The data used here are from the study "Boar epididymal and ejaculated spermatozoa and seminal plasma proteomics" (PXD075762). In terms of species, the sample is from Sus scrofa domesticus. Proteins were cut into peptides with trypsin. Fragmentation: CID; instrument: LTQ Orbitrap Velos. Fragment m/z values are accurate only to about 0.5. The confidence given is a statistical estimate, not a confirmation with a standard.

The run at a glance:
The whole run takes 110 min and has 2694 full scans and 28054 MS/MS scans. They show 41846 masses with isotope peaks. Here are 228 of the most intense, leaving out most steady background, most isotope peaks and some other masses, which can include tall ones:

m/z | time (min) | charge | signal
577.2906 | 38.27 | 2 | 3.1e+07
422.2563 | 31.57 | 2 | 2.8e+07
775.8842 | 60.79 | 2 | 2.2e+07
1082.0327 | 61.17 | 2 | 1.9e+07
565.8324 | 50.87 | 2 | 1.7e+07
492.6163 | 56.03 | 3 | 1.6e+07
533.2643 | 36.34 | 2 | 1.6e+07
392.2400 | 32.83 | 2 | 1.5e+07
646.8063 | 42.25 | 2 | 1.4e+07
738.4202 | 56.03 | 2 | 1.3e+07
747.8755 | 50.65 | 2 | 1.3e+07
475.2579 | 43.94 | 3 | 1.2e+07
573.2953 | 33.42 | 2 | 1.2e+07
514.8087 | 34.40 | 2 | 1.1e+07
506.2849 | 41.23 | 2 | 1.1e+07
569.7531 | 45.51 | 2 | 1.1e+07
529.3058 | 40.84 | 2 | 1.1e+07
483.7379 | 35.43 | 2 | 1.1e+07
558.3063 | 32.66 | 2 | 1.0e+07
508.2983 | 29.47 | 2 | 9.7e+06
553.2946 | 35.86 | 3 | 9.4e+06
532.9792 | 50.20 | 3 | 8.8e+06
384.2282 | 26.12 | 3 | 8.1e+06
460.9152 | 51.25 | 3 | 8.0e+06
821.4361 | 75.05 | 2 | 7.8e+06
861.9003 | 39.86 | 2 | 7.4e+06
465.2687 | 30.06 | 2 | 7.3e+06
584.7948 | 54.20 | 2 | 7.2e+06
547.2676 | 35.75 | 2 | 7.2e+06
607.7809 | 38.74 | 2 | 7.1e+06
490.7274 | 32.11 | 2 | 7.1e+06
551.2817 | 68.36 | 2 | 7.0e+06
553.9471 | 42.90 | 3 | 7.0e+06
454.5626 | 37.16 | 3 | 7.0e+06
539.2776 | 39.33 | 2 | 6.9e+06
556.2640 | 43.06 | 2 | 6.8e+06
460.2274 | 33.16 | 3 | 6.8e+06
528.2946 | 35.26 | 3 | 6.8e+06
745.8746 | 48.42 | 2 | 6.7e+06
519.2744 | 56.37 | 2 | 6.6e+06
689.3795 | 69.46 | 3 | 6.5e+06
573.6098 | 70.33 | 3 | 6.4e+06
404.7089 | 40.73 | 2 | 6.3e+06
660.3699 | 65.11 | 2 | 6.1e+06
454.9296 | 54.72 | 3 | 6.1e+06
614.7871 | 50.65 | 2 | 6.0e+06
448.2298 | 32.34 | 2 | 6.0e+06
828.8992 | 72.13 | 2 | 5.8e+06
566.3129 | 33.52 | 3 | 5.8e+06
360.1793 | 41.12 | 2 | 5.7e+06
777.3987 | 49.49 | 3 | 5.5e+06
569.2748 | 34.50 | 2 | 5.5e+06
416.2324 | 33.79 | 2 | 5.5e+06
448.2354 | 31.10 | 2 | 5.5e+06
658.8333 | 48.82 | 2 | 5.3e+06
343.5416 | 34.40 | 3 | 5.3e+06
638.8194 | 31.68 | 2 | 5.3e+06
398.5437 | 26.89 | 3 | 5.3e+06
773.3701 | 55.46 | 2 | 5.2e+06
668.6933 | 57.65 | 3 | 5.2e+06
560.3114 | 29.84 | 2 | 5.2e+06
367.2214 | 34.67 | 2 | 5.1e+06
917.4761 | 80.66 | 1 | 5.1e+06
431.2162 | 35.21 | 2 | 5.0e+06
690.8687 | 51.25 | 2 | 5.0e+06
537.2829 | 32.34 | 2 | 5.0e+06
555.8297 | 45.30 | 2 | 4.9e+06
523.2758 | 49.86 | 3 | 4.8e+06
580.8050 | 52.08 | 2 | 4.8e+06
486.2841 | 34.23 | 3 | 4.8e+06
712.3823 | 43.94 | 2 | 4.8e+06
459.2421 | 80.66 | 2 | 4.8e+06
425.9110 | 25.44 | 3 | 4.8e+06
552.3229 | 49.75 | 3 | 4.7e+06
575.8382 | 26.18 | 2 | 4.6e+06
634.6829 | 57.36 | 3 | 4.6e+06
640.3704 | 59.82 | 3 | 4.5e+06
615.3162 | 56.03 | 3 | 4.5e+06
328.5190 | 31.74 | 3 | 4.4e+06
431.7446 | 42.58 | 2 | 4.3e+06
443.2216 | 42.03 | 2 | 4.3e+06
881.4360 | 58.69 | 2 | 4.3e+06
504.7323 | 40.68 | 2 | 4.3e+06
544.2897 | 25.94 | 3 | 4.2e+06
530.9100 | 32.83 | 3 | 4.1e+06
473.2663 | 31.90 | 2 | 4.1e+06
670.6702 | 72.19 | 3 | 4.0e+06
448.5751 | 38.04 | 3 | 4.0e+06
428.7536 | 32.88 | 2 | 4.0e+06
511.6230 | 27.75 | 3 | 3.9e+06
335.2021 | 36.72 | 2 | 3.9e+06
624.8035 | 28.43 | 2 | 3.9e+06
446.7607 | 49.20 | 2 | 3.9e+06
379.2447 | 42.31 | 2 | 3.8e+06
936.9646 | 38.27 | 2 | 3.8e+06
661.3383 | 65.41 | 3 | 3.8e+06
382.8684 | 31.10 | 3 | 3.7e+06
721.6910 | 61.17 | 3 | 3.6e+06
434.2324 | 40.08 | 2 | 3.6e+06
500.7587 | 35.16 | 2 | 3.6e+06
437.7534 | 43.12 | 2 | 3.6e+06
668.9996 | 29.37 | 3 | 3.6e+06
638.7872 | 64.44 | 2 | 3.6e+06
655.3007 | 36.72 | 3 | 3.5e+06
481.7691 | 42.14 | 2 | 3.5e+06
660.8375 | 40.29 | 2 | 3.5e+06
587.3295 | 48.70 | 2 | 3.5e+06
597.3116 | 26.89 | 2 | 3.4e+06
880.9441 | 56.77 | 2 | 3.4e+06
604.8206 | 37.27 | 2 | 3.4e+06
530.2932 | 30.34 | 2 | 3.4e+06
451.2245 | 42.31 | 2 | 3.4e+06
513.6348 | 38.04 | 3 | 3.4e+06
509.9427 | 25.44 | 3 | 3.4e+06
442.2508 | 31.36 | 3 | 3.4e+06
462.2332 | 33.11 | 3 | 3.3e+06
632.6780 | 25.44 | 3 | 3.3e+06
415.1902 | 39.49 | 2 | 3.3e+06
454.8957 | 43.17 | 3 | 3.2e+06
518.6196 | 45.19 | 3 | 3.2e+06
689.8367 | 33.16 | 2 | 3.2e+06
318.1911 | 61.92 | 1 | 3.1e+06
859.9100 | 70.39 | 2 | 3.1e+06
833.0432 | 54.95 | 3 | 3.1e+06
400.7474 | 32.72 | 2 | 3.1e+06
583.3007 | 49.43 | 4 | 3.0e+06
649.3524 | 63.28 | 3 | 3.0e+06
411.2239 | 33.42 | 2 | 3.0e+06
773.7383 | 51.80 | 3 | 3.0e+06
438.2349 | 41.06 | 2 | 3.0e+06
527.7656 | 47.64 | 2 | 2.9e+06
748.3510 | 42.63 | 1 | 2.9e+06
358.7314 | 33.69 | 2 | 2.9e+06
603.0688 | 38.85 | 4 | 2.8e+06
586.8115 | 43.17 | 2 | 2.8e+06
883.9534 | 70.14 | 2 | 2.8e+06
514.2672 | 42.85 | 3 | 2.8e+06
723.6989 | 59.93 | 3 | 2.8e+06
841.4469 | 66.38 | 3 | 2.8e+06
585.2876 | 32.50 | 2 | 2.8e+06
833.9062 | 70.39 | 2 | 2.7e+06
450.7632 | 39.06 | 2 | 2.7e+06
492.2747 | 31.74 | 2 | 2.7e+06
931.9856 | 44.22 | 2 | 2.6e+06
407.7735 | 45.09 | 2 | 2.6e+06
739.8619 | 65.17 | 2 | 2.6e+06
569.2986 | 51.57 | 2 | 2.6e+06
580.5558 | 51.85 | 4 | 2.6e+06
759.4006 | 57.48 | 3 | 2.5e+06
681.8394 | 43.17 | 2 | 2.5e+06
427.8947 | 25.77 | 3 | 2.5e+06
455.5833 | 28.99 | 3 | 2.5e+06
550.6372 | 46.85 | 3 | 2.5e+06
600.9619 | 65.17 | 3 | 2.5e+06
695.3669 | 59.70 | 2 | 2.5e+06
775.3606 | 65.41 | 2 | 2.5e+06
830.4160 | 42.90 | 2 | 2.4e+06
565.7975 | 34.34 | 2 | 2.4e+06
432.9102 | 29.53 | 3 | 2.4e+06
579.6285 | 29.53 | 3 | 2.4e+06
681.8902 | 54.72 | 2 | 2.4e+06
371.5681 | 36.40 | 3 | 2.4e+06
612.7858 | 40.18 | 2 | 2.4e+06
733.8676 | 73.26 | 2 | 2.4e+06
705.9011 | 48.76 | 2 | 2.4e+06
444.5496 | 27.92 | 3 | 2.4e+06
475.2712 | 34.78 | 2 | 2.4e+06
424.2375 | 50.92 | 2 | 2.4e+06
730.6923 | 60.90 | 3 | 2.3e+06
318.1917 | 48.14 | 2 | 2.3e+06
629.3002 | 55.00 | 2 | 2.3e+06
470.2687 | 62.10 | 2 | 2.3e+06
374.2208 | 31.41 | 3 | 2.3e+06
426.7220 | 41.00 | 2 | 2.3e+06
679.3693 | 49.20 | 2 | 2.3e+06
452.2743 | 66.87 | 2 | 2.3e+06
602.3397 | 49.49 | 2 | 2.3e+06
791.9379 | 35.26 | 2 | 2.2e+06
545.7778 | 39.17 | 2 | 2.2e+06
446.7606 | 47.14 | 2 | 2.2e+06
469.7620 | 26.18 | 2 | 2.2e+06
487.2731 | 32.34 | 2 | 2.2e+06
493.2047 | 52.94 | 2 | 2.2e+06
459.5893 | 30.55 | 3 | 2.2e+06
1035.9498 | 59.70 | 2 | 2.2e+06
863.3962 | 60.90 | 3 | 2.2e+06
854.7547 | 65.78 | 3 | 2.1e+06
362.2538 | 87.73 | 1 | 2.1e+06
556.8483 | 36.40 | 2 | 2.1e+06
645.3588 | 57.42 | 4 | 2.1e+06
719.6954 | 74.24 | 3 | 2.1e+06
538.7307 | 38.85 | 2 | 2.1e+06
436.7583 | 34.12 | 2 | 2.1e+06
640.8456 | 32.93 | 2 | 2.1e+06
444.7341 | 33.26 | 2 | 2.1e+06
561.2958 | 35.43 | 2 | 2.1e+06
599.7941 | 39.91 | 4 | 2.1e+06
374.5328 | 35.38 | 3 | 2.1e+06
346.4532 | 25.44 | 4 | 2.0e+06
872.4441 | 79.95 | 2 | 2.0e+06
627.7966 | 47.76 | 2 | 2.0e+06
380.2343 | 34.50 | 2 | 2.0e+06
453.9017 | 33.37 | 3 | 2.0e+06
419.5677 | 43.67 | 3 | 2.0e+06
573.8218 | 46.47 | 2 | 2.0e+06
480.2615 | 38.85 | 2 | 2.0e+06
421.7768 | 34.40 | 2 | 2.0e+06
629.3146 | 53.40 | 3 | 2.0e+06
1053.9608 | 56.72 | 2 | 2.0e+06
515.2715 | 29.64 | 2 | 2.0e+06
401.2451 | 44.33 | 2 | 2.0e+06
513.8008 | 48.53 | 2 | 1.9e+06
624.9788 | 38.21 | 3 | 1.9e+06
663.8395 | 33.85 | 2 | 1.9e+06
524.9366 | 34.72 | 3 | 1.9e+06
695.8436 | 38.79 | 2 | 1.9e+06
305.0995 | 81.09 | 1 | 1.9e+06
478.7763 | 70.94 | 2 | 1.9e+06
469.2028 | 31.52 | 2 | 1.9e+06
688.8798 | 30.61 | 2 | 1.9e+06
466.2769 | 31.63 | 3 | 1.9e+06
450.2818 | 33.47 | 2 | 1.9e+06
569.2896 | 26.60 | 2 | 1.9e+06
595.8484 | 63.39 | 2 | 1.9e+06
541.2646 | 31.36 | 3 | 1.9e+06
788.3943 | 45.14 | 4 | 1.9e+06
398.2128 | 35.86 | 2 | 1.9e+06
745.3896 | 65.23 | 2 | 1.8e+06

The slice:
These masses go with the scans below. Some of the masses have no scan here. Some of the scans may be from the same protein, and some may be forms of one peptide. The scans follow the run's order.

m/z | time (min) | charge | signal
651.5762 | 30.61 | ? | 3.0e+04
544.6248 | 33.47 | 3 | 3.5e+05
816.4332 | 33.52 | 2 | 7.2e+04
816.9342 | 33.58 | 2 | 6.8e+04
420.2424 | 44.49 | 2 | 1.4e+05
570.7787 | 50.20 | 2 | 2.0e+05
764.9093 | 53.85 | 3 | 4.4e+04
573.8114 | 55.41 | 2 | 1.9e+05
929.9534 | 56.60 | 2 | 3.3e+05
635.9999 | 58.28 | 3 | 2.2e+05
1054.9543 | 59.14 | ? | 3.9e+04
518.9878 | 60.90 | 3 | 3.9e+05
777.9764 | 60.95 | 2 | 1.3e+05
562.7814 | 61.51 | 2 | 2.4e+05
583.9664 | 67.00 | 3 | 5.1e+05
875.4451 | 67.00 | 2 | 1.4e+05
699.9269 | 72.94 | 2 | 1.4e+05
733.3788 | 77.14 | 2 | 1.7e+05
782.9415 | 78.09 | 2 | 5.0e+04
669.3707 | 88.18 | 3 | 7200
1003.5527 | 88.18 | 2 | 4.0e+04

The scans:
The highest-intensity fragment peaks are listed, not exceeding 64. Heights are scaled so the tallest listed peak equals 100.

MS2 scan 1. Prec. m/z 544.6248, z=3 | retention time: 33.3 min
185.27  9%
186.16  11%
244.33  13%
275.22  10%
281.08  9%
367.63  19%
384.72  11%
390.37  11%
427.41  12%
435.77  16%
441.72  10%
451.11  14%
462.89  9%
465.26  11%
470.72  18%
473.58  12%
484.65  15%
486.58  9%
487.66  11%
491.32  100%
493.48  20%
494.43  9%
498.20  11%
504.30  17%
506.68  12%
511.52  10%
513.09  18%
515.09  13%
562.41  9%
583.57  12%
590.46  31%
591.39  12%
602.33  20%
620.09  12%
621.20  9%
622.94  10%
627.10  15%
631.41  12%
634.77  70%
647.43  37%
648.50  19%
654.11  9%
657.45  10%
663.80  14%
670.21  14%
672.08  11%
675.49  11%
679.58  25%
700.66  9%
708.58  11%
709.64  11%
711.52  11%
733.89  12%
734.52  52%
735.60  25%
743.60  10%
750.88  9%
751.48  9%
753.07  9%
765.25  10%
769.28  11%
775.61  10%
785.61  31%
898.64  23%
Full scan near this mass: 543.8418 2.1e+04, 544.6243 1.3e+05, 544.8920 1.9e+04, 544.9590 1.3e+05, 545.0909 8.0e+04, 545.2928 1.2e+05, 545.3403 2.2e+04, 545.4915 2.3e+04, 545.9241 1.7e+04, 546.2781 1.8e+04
Best candidate: LKNLNSDISGVTDQK
Match probability: 99%
Source protein: Uncharacterized protein (A0A8D0IXJ1)
Marked peaks:
275.22,y2
390.37,y3
491.32,y4
493.48,b9(2+)
583.57,b5
590.46,y5
591.39,y5 M+1
647.43,y6
648.50,y6 M+1
679.58,b13(2+)
734.52,y7
735.60,y7 M+1
743.60,b14(2+)
785.61,b7
898.64,b8

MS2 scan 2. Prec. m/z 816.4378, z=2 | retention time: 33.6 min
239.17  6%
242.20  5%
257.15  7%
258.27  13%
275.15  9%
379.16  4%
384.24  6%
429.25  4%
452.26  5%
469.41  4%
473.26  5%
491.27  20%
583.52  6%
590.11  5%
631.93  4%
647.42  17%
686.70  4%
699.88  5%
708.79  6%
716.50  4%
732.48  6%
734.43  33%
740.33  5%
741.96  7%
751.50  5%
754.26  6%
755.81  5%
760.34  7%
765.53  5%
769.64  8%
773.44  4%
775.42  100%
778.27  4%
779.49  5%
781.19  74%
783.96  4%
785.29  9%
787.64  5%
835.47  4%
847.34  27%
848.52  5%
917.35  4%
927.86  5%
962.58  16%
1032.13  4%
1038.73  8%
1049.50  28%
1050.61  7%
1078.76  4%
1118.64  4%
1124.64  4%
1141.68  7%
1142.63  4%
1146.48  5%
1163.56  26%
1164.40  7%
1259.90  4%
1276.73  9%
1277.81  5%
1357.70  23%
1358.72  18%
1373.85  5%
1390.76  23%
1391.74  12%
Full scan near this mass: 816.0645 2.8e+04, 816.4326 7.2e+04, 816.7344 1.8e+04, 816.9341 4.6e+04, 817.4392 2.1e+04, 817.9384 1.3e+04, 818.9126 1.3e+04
Same neutral mass as scan 1, at another charge and at about the same time. Recurring here: that scan's b5, b7, y2, y4, y6 and y7.
Best candidate: LKNLNSDISGVTDQK
Match probability: 90%
Source protein: Uncharacterized protein (A0A8D0IXJ1)
Marked peaks:
242.20,b2
257.15,y2-H2O
258.27,y2-NH3
275.15,y2
452.26,b4-NH3
469.41,b4
473.26,y4-H2O
491.27,y4
583.52,b5
647.42,y6
734.43,y7
785.29,b7
847.34,y8
848.52,y8 M+1
962.58,y9
1049.50,y10
1050.61,y10 M+1
1124.64,b11-NH3
1141.68,b11
1142.63,b11 M+1
1146.48,y11-NH3
1163.56,y11
1164.40,y11 M+1
1276.73,y12
1277.81,y12 M+1
1357.70,b13
1358.72,b13 M+1
1390.76,y13
1391.74,y13 M+1

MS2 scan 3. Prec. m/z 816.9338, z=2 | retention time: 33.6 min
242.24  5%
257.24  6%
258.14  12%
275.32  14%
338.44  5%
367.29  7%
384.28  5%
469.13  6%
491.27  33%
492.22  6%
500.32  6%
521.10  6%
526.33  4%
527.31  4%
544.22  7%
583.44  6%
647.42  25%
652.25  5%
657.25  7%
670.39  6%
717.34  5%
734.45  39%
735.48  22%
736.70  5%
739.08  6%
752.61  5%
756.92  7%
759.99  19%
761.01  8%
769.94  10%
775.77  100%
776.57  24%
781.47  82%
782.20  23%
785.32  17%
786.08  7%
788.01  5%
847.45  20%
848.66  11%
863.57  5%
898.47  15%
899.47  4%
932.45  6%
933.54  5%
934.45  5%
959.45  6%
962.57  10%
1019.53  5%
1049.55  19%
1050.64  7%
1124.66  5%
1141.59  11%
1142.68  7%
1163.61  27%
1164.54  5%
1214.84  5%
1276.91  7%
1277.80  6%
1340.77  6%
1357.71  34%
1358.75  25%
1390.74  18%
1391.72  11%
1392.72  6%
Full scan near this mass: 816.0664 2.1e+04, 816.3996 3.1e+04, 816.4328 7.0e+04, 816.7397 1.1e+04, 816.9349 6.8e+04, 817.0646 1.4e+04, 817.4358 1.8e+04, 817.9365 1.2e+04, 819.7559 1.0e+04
Best candidate: LKNLNSDISGVTDQK via the M+1 peak
Match probability: 99%
Source protein: Uncharacterized protein (A0A8D0IXJ1)
Marked peaks:
242.24,b2
257.24,y2-H2O
258.14,y2-NH3
275.32,y2
491.27,y4
492.22,y4 M+1
583.44,b5
647.42,y6
670.39,b6
717.34,y7-NH3
734.45,y7
735.48,y7 M+1
759.99,y14(2+)
785.32,b7
847.45,y8
898.47,b8
899.47,b8 M+1
962.57,y9
1049.55,y10
1050.64,y10 M+1
1124.66,b11-NH3
1141.59,b11
1142.68,b11 M+1
1163.61,y11
1164.54,y11 M+1
1340.77,b13-NH3
1357.71,b13
1358.75,b13 M+1
1390.74,y13
1391.72,y13 M+1

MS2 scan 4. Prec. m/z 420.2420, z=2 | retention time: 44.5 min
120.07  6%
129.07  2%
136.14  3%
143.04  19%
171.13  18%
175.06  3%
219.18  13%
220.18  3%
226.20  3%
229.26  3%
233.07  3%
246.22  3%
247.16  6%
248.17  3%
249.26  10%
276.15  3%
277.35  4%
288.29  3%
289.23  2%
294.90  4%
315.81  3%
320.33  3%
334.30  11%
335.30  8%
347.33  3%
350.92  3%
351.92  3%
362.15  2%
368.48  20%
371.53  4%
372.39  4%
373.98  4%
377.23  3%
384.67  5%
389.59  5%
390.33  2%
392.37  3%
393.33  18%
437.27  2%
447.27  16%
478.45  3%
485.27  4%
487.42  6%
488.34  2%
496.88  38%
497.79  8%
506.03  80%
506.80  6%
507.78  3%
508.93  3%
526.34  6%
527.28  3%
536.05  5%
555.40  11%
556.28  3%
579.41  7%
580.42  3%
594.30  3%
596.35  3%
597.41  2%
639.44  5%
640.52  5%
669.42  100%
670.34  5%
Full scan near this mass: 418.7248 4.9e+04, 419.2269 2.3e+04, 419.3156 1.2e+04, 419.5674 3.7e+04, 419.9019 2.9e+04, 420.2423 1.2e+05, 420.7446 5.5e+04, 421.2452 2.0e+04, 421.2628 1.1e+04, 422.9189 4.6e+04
Best candidate: AVYIFAR
Match probability: 99%
Source protein: Glutathione S-transferase theta-4 (GSTT4, A0A8D0TSG9)
Marked peaks:
120.07,immonium F
136.14,immonium Y
143.04,a2
171.13,b2
175.06,y1
246.22,y2
334.30,b3
393.33,y3
447.27,b4
506.03,y4
594.30,b5
669.42,y5
670.34,y5 M+1

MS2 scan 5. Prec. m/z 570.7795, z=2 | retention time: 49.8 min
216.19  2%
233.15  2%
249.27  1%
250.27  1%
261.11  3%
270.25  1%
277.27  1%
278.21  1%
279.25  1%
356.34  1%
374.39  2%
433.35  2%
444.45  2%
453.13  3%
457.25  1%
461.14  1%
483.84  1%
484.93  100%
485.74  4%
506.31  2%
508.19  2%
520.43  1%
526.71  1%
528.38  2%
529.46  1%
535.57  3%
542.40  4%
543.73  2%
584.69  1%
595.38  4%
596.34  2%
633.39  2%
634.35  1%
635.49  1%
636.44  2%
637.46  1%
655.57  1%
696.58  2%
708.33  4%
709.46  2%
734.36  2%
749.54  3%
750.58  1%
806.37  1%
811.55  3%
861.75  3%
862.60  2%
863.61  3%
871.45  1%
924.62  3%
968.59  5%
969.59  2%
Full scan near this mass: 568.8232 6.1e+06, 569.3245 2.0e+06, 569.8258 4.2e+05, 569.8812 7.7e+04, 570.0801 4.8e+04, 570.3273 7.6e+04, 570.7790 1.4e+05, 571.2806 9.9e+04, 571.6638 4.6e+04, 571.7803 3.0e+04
Best candidate: TAPYLSWM(+15.99)R
Match probability: 99%
Source protein: Uncharacterized protein (A0A8D0IXJ1)
Marked peaks:
484.93,y7(2+)
508.19,y3
595.38,y4
596.34,y4 M+1
708.33,y5
709.46,y5 M+1
968.59,y7
969.59,y7 M+1

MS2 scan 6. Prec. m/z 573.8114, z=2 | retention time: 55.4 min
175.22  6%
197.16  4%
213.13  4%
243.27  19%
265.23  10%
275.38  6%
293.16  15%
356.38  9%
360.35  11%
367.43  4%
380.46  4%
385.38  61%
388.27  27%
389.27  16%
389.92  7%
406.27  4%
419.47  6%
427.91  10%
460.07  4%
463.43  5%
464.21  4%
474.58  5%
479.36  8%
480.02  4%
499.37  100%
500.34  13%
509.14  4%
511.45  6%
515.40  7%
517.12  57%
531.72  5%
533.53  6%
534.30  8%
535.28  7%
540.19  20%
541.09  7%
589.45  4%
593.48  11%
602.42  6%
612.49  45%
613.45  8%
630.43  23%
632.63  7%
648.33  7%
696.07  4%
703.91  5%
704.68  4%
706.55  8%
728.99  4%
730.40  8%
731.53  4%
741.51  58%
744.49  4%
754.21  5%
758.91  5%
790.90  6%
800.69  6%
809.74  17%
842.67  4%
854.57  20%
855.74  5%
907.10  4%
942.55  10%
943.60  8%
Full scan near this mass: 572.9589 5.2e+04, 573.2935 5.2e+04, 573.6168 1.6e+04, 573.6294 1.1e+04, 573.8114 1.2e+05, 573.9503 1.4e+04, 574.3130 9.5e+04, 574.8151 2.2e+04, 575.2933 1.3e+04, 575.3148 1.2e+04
Best candidate: EYIEINPLR
Match probability: 99%
Source protein: Glutathione S-transferase theta-4 (GSTT4, A0A8D0TSG9)
Marked peaks:
175.22,y1
265.23,a2
293.16,b2
385.38,y3
388.27,b3-H2O
406.27,b3
427.91,y7(2+)
499.37,y4
500.34,y4 M+1
612.49,y5
613.45,y5 M+1
630.43,b5-H2O
648.33,b5
741.51,y6
744.49,b6-H2O
854.57,y7
855.74,y7 M+1

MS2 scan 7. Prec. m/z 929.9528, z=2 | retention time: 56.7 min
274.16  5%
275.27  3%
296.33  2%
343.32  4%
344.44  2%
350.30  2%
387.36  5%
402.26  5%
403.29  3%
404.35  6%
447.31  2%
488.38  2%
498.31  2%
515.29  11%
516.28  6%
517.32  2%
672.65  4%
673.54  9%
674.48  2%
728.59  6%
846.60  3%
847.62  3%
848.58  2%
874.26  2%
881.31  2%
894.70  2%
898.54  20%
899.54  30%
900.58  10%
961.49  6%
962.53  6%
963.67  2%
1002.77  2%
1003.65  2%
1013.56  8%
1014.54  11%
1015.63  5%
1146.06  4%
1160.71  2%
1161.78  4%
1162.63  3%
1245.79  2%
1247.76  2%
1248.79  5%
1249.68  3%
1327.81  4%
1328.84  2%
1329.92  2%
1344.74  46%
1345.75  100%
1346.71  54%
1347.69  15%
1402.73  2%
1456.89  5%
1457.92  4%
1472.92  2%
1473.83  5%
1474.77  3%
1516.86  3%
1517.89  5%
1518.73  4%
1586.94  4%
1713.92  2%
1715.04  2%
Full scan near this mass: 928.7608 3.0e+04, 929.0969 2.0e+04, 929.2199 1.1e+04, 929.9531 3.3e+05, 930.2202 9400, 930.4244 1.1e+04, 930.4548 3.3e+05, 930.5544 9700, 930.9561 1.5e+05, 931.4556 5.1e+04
Best candidate: IC(+57.02)LQPSFDPQGGTDPVK
Match probability: 99%
Source protein: Uncharacterized protein (A0A8D0IXJ1)
Marked peaks:
274.16,b2
343.32,y3
387.36,b3
498.31,b4-NH3
515.29,b4
673.54,y7
674.48,y7 M+1
846.60,b7
898.54,y9
961.49,b8
1013.56,y10
1327.81,y13-NH3
1328.84,y13-NH3 M+1
1344.74,y13
1516.86,b14

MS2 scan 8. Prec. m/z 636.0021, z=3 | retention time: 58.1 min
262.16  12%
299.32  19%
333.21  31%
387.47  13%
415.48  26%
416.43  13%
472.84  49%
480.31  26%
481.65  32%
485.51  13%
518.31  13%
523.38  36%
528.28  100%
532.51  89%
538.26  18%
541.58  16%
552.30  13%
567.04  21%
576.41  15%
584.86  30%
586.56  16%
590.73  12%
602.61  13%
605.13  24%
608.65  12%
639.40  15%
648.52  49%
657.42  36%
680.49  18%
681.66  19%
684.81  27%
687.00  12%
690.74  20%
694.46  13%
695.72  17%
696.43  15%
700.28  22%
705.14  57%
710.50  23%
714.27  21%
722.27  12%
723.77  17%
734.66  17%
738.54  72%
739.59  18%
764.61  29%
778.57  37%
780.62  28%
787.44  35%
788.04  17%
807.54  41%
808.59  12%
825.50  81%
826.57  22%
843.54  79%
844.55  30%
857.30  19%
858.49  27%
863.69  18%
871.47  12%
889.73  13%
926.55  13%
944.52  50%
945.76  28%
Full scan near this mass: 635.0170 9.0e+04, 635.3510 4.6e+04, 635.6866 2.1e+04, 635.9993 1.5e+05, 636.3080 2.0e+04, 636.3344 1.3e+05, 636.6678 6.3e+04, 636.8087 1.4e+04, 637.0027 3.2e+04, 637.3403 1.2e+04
Best candidate: REEIPLSHTYSIFWK
Match probability: 99%
Source protein: Uncharacterized protein (A0A8D0IXJ1)
Marked peaks:
333.21,y2
472.84,y7(2+)
480.31,y3
481.65,b8(2+)
528.28,b4
532.51,b9(2+)
541.58,y8(2+)
584.86,y9(2+)
648.52,b11-H2O(2+)
657.42,b11(2+)
680.49,y5
710.50,a6
738.54,b6
739.59,b6 M+1
778.57,b13-H2O(2+)
787.44,b13(2+)
825.50,b7
826.57,b7 M+1
843.54,y6
844.55,y6 M+1
944.52,y7

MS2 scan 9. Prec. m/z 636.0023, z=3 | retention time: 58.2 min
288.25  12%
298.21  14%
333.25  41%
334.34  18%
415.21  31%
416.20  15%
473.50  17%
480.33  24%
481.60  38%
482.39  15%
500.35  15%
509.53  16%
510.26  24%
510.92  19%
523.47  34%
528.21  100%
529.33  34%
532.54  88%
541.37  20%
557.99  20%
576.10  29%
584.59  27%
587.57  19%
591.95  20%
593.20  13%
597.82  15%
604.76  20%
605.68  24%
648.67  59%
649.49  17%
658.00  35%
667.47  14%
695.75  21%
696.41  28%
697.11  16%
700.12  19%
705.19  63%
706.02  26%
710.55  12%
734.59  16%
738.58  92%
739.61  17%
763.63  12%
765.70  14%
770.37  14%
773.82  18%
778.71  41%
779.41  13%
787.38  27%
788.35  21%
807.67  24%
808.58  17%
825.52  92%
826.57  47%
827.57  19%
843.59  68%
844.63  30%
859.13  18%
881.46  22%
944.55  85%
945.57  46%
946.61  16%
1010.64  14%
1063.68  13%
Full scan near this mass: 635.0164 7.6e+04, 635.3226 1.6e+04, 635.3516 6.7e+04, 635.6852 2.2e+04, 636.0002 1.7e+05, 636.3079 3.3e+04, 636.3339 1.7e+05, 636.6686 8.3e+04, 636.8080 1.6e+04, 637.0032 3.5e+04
Same precursor as scan 8 and at about the same time. Shared peaks include that scan's b8(2+), b9(2+), b13(2+), y2, y3, y6, y7 and y8(2+).
Best candidate: REEIPLSHTYSIFWK
Match probability: 99%
Source protein: Uncharacterized protein (A0A8D0IXJ1)
Marked peaks:
333.25,y2
415.21,b3
480.33,y3
481.60,b8(2+)
500.35,a4
523.47,b9-H2O(2+)
528.21,b4
529.33,b4 M+1
532.54,b9(2+)
541.37,y8(2+)
738.58,b6
739.61,b6 M+1
787.38,b13(2+)
825.52,b7
826.57,b7 M+1
843.59,y6
844.63,y6 M+1
944.55,y7
945.57,y7 M+1
1063.68,b9

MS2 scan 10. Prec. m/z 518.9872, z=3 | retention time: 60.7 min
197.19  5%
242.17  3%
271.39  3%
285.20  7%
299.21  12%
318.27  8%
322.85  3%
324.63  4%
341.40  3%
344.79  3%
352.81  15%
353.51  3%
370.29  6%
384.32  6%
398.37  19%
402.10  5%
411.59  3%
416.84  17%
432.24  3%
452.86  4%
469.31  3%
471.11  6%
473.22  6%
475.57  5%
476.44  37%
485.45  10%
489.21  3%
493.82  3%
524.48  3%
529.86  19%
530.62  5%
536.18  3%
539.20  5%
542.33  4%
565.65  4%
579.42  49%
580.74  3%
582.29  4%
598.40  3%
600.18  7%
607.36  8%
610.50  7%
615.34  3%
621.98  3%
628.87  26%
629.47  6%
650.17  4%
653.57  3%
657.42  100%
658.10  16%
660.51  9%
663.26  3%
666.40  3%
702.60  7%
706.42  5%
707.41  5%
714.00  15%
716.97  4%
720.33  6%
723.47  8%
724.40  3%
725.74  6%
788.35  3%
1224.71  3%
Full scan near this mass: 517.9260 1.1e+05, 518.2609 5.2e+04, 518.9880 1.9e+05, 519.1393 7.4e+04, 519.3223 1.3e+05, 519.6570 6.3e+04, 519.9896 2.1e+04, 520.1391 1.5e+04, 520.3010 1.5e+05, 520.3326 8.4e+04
Best candidate: GAIGVVLLQYPIRR
Match probability: 99%
Source protein: Uncharacterized protein (A0A8D0IXJ1)
Marked peaks:
242.17,b3
299.21,b4
352.81,y5(2+)
398.37,b5
416.84,y6(2+)
476.44,y12(3+)
529.86,y8(2+)
579.42,y9(2+)
610.50,b7
628.87,y10(2+)
657.42,y11(2+)
714.00,y12(2+)
723.47,b8
724.40,b8 M+1
1224.71,b12

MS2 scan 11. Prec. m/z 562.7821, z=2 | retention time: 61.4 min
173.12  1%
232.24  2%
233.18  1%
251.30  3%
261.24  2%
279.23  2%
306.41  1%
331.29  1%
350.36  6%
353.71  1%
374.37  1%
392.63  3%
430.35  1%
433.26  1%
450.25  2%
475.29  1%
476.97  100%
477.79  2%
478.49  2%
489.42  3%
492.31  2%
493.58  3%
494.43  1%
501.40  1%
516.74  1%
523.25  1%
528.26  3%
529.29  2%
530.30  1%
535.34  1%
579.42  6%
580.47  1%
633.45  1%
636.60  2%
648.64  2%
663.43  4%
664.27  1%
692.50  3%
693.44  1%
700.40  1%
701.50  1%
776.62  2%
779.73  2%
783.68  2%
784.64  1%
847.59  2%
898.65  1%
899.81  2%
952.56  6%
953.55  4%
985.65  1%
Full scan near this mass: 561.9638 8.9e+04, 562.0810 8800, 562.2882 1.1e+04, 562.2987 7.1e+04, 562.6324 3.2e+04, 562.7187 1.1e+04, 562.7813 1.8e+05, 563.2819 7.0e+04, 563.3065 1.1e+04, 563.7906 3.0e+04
Compared with scan 5, this peptide measures about 15.99 Da lighter. Moved by the same mass, divided by the ion's charge: that scan's y4 to 579.42, y5 to 692.50, y7 to 952.56, y7(2+) to 476.97.
Best candidate: TAPYLSWMR
Match probability: 98%
Source protein: Uncharacterized protein (A0A8D0IXJ1)
Marked peaks:
476.97,y7(2+)
528.26,b5-H2O
579.42,y4
580.47,y4 M+1
692.50,y5
693.44,y5 M+1
952.56,y7
953.55,y7 M+1

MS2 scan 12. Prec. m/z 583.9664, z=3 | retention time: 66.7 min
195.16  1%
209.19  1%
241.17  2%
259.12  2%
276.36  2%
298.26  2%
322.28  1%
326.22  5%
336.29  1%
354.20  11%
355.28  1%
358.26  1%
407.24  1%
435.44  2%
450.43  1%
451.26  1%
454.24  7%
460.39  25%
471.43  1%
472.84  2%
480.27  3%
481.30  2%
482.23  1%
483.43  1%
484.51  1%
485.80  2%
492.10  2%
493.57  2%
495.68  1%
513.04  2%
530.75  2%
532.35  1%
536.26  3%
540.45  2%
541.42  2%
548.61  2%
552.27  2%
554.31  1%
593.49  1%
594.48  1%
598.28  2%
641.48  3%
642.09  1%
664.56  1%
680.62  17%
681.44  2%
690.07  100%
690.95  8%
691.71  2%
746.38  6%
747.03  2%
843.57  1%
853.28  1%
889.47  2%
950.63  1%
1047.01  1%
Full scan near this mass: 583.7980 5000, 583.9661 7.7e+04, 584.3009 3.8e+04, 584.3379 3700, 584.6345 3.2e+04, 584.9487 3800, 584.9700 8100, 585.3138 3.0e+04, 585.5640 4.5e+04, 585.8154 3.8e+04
Relative to scan 8, the neutral mass is about 156.11 Da lighter. Recurring here: scan 8's y3, y5 and y7(2+). Shifted by that mass, divided by the ion's charge: that scan's b9(2+) to 454.24 (b8(2+) here).
Best candidate: EEIPLSHTYSIFWK
Match probability: 99%
Source protein: Uncharacterized protein (A0A8D0IXJ1)
Marked peaks:
354.20,b3-H2O
355.28,b3-H2O M+1
454.24,b8(2+)
460.39,y11(3+)
472.84,y7(2+)
480.27,y3
536.26,b9(2+)
680.62,y5
681.44,y5 M+1
690.07,y11(2+)
746.38,y12(2+)

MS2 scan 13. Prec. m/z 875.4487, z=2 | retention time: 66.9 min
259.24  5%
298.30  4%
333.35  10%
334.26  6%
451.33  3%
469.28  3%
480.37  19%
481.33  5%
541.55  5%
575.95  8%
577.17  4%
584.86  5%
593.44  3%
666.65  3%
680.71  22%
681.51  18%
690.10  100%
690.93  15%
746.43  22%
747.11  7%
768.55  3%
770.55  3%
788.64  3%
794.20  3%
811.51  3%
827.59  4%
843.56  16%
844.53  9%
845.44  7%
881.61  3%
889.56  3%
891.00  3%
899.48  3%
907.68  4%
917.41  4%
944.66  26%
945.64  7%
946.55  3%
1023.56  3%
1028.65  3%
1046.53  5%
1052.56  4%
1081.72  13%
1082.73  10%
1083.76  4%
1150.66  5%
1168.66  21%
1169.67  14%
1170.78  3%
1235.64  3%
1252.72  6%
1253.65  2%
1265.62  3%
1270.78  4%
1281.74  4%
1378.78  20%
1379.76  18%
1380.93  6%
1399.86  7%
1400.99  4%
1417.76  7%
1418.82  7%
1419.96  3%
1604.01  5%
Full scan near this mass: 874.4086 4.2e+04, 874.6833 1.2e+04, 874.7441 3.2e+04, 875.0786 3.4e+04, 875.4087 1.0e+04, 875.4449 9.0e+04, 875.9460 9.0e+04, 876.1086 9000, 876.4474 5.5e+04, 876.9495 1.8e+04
The same neutral mass as scan 12, at another charge and at about the same time. The peaks in common include that scan's y3, y11(2+) and y12(2+).
Best candidate: EEIPLSHTYSIFWK
Match probability: 99%
Source protein: Uncharacterized protein (A0A8D0IXJ1)
Marked peaks:
259.24,b2
333.35,y2
451.33,b4-H2O
469.28,b4
480.37,y3
481.33,y3 M+1
541.55,y8(2+)
575.95,y9-H2O(2+)
584.86,y9(2+)
593.44,y4
690.10,y11(2+)
746.43,y12(2+)
788.64,b7-H2O
843.56,y6
844.53,y6 M+1
889.56,b8-H2O
907.68,b8
944.66,y7
945.64,y7 M+1
1052.56,b9-H2O
1081.72,y8
1082.73,y8 M+1
1150.66,y9-H2O
1168.66,y9
1169.67,y9 M+1
1252.72,b11-H2O
1253.65,b11-H2O M+1
1270.78,b11
1281.74,y10
1378.78,y11
1379.76,y11 M+1
1399.86,b12-H2O
1400.99,b12-H2O M+1
1417.76,b12
1418.82,b12 M+1

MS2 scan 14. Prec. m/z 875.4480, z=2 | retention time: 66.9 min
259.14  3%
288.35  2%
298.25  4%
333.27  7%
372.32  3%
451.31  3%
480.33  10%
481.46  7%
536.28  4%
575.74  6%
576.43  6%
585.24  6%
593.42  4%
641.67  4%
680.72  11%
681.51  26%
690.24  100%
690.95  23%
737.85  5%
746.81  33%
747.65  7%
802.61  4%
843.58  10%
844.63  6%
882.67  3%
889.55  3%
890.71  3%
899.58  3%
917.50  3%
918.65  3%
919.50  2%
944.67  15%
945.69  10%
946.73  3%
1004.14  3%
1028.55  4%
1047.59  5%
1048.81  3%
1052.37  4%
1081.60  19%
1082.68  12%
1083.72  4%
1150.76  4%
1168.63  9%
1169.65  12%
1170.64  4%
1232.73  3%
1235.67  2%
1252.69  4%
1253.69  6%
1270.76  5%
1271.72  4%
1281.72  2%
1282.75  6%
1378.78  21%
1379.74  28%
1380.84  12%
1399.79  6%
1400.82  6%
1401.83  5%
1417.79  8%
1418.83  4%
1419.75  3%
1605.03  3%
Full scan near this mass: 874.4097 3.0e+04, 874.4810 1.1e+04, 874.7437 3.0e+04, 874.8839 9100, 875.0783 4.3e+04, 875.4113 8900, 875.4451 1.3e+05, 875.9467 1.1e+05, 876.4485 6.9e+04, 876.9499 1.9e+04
The same precursor as scan 13 and at about the same time. The peaks in common include that scan's y6, y7, y8, y9, y10, y11, y11(2+) and y12(2+).
Best candidate: EEIPLSHTYSIFWK
Match probability: 99%
Source protein: Uncharacterized protein (A0A8D0IXJ1)
Marked peaks:
259.14,b2
333.27,y2
372.32,b3
451.31,b4-H2O
480.33,y3
576.43,y4-NH3
593.42,y4
690.24,y11(2+)
746.81,y12(2+)
843.58,y6
844.63,y6 M+1
889.55,b8-H2O
944.67,y7
945.69,y7 M+1
1081.60,y8
1082.68,y8 M+1
1150.76,y9-H2O
1168.63,y9
1252.69,b11-H2O
1253.69,b11-NH3
1270.76,b11
1271.72,b11 M+1
1281.72,y10
1378.78,y11
1399.79,b12-H2O
1417.79,b12
1418.83,b12 M+1

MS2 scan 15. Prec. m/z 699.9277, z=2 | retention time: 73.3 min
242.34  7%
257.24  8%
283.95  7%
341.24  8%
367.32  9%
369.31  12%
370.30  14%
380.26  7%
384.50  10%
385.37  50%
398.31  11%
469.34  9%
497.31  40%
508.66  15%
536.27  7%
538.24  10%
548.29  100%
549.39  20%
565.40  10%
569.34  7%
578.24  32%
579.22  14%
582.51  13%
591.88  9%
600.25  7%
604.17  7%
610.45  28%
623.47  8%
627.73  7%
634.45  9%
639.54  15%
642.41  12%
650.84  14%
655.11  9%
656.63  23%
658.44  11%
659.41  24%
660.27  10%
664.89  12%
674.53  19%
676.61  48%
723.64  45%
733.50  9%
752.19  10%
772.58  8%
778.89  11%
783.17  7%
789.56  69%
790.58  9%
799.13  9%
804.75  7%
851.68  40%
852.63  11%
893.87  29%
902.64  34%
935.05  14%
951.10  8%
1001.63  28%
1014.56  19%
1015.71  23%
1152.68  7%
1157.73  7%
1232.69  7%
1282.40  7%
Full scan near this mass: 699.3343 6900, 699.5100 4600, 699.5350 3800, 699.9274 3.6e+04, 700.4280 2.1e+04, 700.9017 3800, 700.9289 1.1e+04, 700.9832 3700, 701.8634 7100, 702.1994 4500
Against scan 10, this peptide measures about 156.10 Da lighter. Shared peaks include that scan's b3, b5, b7 and b8.
Best candidate: GAIGVVLLQYPIR
Match probability: 99%
Source protein: Uncharacterized protein (A0A8D0IXJ1)
Marked peaks:
242.34,b3
367.32,y3-H2O
370.30,a5
380.26,b5-H2O
385.37,y3
398.31,b5
497.31,b6
548.29,y4
549.39,y4 M+1
582.51,a7
610.45,b7
658.44,y5-H2O
659.41,y5-NH3
660.27,y5-NH3 M+1
676.61,y5
723.64,b8
772.58,y6-NH3
789.56,y6
790.58,y6 M+1
851.68,b9
852.63,b9 M+1
902.64,y7
1001.63,y8
1014.56,b10
1157.73,y10

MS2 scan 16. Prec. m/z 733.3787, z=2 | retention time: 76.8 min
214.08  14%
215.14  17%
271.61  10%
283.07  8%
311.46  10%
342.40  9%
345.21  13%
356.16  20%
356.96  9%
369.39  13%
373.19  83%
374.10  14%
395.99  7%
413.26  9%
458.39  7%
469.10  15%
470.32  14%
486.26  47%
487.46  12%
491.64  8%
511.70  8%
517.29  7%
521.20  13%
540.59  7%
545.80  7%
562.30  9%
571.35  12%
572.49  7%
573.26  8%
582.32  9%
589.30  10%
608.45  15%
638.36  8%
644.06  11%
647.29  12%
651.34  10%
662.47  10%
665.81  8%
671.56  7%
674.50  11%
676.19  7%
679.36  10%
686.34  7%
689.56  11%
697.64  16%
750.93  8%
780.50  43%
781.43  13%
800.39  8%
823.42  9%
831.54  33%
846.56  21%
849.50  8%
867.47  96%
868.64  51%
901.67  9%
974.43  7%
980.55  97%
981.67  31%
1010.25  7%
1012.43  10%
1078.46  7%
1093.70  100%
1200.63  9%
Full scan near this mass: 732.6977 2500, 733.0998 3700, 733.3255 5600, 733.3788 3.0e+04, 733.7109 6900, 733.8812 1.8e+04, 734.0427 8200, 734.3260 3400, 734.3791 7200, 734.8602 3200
Best candidate: WWILSTASC(+57.02)LTK
Match probability: 99%
Source protein: Uncharacterized protein (A0A8D0IXJ1)
Marked peaks:
345.21,a2
373.19,b2
374.10,b2 M+1
458.39,a3
486.26,b3
521.20,y4
571.35,a4
608.45,y5
679.36,y6
686.34,b5
780.50,y7
781.43,y7 M+1
849.50,y8-H2O
867.47,y8
868.64,y8 M+1
980.55,y9
981.67,y9 M+1
1093.70,y10
1200.63,b10-H2O

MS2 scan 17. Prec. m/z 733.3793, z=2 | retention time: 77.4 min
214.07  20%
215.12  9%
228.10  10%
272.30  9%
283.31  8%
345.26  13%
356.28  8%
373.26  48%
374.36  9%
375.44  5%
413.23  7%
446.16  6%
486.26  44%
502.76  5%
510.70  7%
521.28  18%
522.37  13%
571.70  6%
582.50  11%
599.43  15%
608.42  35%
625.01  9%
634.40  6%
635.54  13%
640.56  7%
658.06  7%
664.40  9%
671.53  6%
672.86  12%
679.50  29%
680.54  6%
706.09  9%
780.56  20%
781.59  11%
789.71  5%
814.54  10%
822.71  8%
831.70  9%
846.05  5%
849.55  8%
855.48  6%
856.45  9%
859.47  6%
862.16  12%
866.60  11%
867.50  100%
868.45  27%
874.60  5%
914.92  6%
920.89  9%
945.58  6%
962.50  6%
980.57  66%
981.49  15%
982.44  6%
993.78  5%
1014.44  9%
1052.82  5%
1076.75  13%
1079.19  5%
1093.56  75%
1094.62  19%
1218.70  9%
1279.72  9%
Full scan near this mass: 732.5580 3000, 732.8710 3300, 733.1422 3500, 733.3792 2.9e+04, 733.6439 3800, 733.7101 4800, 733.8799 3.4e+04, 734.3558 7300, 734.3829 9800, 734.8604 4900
Same precursor as scan 16. The peaks in common include scan 16's b3, y4, y5, y6, y7, y8, y9 and y10.
Best candidate: WWILSTASC(+57.02)LTK
Match probability: 99%
Source protein: Uncharacterized protein (A0A8D0IXJ1)
Marked peaks:
345.26,a2
373.26,b2
374.36,b2 M+1
486.26,b3
521.28,y4
599.43,b4
608.42,y5
640.56,y11(2+)
679.50,y6
680.54,y6 M+1
780.56,y7
781.59,y7 M+1
849.55,y8-H2O
867.50,y8
868.45,y8 M+1
945.58,b8
962.50,y9-H2O
980.57,y9
981.49,y9 M+1
1093.56,y10
1094.62,y10 M+1
1218.70,b10
1279.72,y11

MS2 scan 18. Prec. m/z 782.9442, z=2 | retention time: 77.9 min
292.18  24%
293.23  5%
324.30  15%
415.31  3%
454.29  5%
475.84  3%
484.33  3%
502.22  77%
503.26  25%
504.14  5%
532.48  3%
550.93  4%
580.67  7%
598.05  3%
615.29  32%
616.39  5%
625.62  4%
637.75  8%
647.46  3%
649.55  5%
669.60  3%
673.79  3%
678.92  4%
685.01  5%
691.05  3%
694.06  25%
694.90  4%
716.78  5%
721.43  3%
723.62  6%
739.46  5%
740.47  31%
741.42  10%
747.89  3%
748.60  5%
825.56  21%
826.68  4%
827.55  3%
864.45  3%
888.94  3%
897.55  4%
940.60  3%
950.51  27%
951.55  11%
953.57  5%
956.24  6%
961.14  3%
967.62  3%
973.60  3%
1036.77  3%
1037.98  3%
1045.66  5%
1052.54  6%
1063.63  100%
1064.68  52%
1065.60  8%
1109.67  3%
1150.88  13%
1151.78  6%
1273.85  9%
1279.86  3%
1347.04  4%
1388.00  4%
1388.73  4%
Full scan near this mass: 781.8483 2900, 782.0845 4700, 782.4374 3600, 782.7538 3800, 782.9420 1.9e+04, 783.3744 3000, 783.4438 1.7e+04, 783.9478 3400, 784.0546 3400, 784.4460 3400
Best candidate: ASQKPLDPILPLLC(+57.02)
Match probability: 99%
Source protein: Uncharacterized protein (A0A8D0IXJ1)
Marked peaks:
292.18,y2
415.31,b4
502.22,y4
503.26,y4 M+1
615.29,y5
616.39,y5 M+1
694.06,b13(2+)
740.47,b7
741.42,b7 M+1
825.56,y7
826.68,y7 M+1
940.60,y8
950.51,b9
951.55,b9 M+1
1045.66,b10-H2O
1063.63,b10
1064.68,b10 M+1
1150.88,y10
1151.78,y10 M+1
1273.85,b12

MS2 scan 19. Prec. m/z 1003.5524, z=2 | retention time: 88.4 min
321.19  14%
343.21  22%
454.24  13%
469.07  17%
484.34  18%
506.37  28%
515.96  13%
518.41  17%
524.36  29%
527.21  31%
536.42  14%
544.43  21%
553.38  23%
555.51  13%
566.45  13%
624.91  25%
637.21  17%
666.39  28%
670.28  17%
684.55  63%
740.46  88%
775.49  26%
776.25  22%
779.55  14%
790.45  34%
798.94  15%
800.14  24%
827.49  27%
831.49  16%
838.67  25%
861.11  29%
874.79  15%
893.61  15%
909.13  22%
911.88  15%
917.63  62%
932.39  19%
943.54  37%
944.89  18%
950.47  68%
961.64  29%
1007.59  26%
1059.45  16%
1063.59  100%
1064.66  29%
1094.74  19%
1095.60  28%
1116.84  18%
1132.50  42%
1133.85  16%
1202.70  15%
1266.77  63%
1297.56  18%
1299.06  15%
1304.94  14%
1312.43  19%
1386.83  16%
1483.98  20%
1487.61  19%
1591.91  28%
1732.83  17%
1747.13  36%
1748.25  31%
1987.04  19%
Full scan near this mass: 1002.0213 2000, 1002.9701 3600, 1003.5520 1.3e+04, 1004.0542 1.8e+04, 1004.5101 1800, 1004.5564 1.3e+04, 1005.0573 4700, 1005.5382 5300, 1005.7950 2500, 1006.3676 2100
Compared with scan 18, this peptide measures about 441.22 Da heavier. Recurring here: that scan's b7, b9 and b10. Moved by the same mass: scan 18's y4 to 943.54 (y9 here), y7 to 1266.77 (y12 here), y10 to 1591.91 (y15 here).
Best candidate: ASQKPLDPILPLLC(+57.02)SISPG
Match probability: 99%
Source protein: Uncharacterized protein (A0A8D0IXJ1)
Marked peaks:
484.34,a5
740.46,b7
917.63,b17(2+)
943.54,y9
950.47,b9
1063.59,b10
1064.66,b10 M+1
1266.77,y12
1386.83,b13
1591.91,y15
1747.13,b16
1748.25,b16 M+1

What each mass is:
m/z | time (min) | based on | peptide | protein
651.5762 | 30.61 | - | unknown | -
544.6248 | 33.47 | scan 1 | LKNLNSDISGVTDQK | Uncharacterized protein (A0A8D0IXJ1)
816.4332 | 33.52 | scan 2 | LKNLNSDISGVTDQK | Uncharacterized protein (A0A8D0IXJ1)
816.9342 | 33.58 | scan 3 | LKNLNSDISGVTDQK via the M+1 peak | Uncharacterized protein (A0A8D0IXJ1)
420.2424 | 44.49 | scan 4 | AVYIFAR | GSTT4
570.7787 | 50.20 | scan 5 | TAPYLSWM(+15.99)R | Uncharacterized protein (A0A8D0IXJ1)
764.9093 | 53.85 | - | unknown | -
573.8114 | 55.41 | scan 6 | EYIEINPLR | GSTT4
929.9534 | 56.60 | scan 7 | IC(+57.02)LQPSFDPQGGTDPVK | Uncharacterized protein (A0A8D0IXJ1)
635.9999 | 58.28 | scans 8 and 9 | REEIPLSHTYSIFWK | Uncharacterized protein (A0A8D0IXJ1)
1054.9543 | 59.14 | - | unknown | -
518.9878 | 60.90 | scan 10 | GAIGVVLLQYPIRR | Uncharacterized protein (A0A8D0IXJ1)
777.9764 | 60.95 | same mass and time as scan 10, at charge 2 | GAIGVVLLQYPIRR | Uncharacterized protein (A0A8D0IXJ1)
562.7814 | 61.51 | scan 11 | TAPYLSWMR | Uncharacterized protein (A0A8D0IXJ1)
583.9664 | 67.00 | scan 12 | EEIPLSHTYSIFWK | Uncharacterized protein (A0A8D0IXJ1)
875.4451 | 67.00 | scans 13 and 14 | EEIPLSHTYSIFWK | Uncharacterized protein (A0A8D0IXJ1)
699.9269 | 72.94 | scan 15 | GAIGVVLLQYPIR | Uncharacterized protein (A0A8D0IXJ1)
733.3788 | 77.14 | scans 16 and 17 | WWILSTASC(+57.02)LTK | Uncharacterized protein (A0A8D0IXJ1)
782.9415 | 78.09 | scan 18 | ASQKPLDPILPLLC(+57.02) | Uncharacterized protein (A0A8D0IXJ1)
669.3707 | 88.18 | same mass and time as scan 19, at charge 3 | ASQKPLDPILPLLC(+57.02)SISPG | Uncharacterized protein (A0A8D0IXJ1)
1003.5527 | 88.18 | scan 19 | ASQKPLDPILPLLC(+57.02)SISPG | Uncharacterized protein (A0A8D0IXJ1)

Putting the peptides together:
- Scans 1, 2, 3, 5, 7, 8, 9, 10, 11, 12, 13, 14, 15, 16, 17, 18 and 19: 10 peptides of Uncharacterized protein (A0A8D0IXJ1). These scans cover residues 62-88, 96-140, 237-245 and 250-268 of its 277 residues.
- Scans 4 and 6: 2 peptides of Glutathione S-transferase theta-4 (GSTT4, A0A8D0TSG9). These scans cover residues 16-22 and 44-52 of its 241 residues.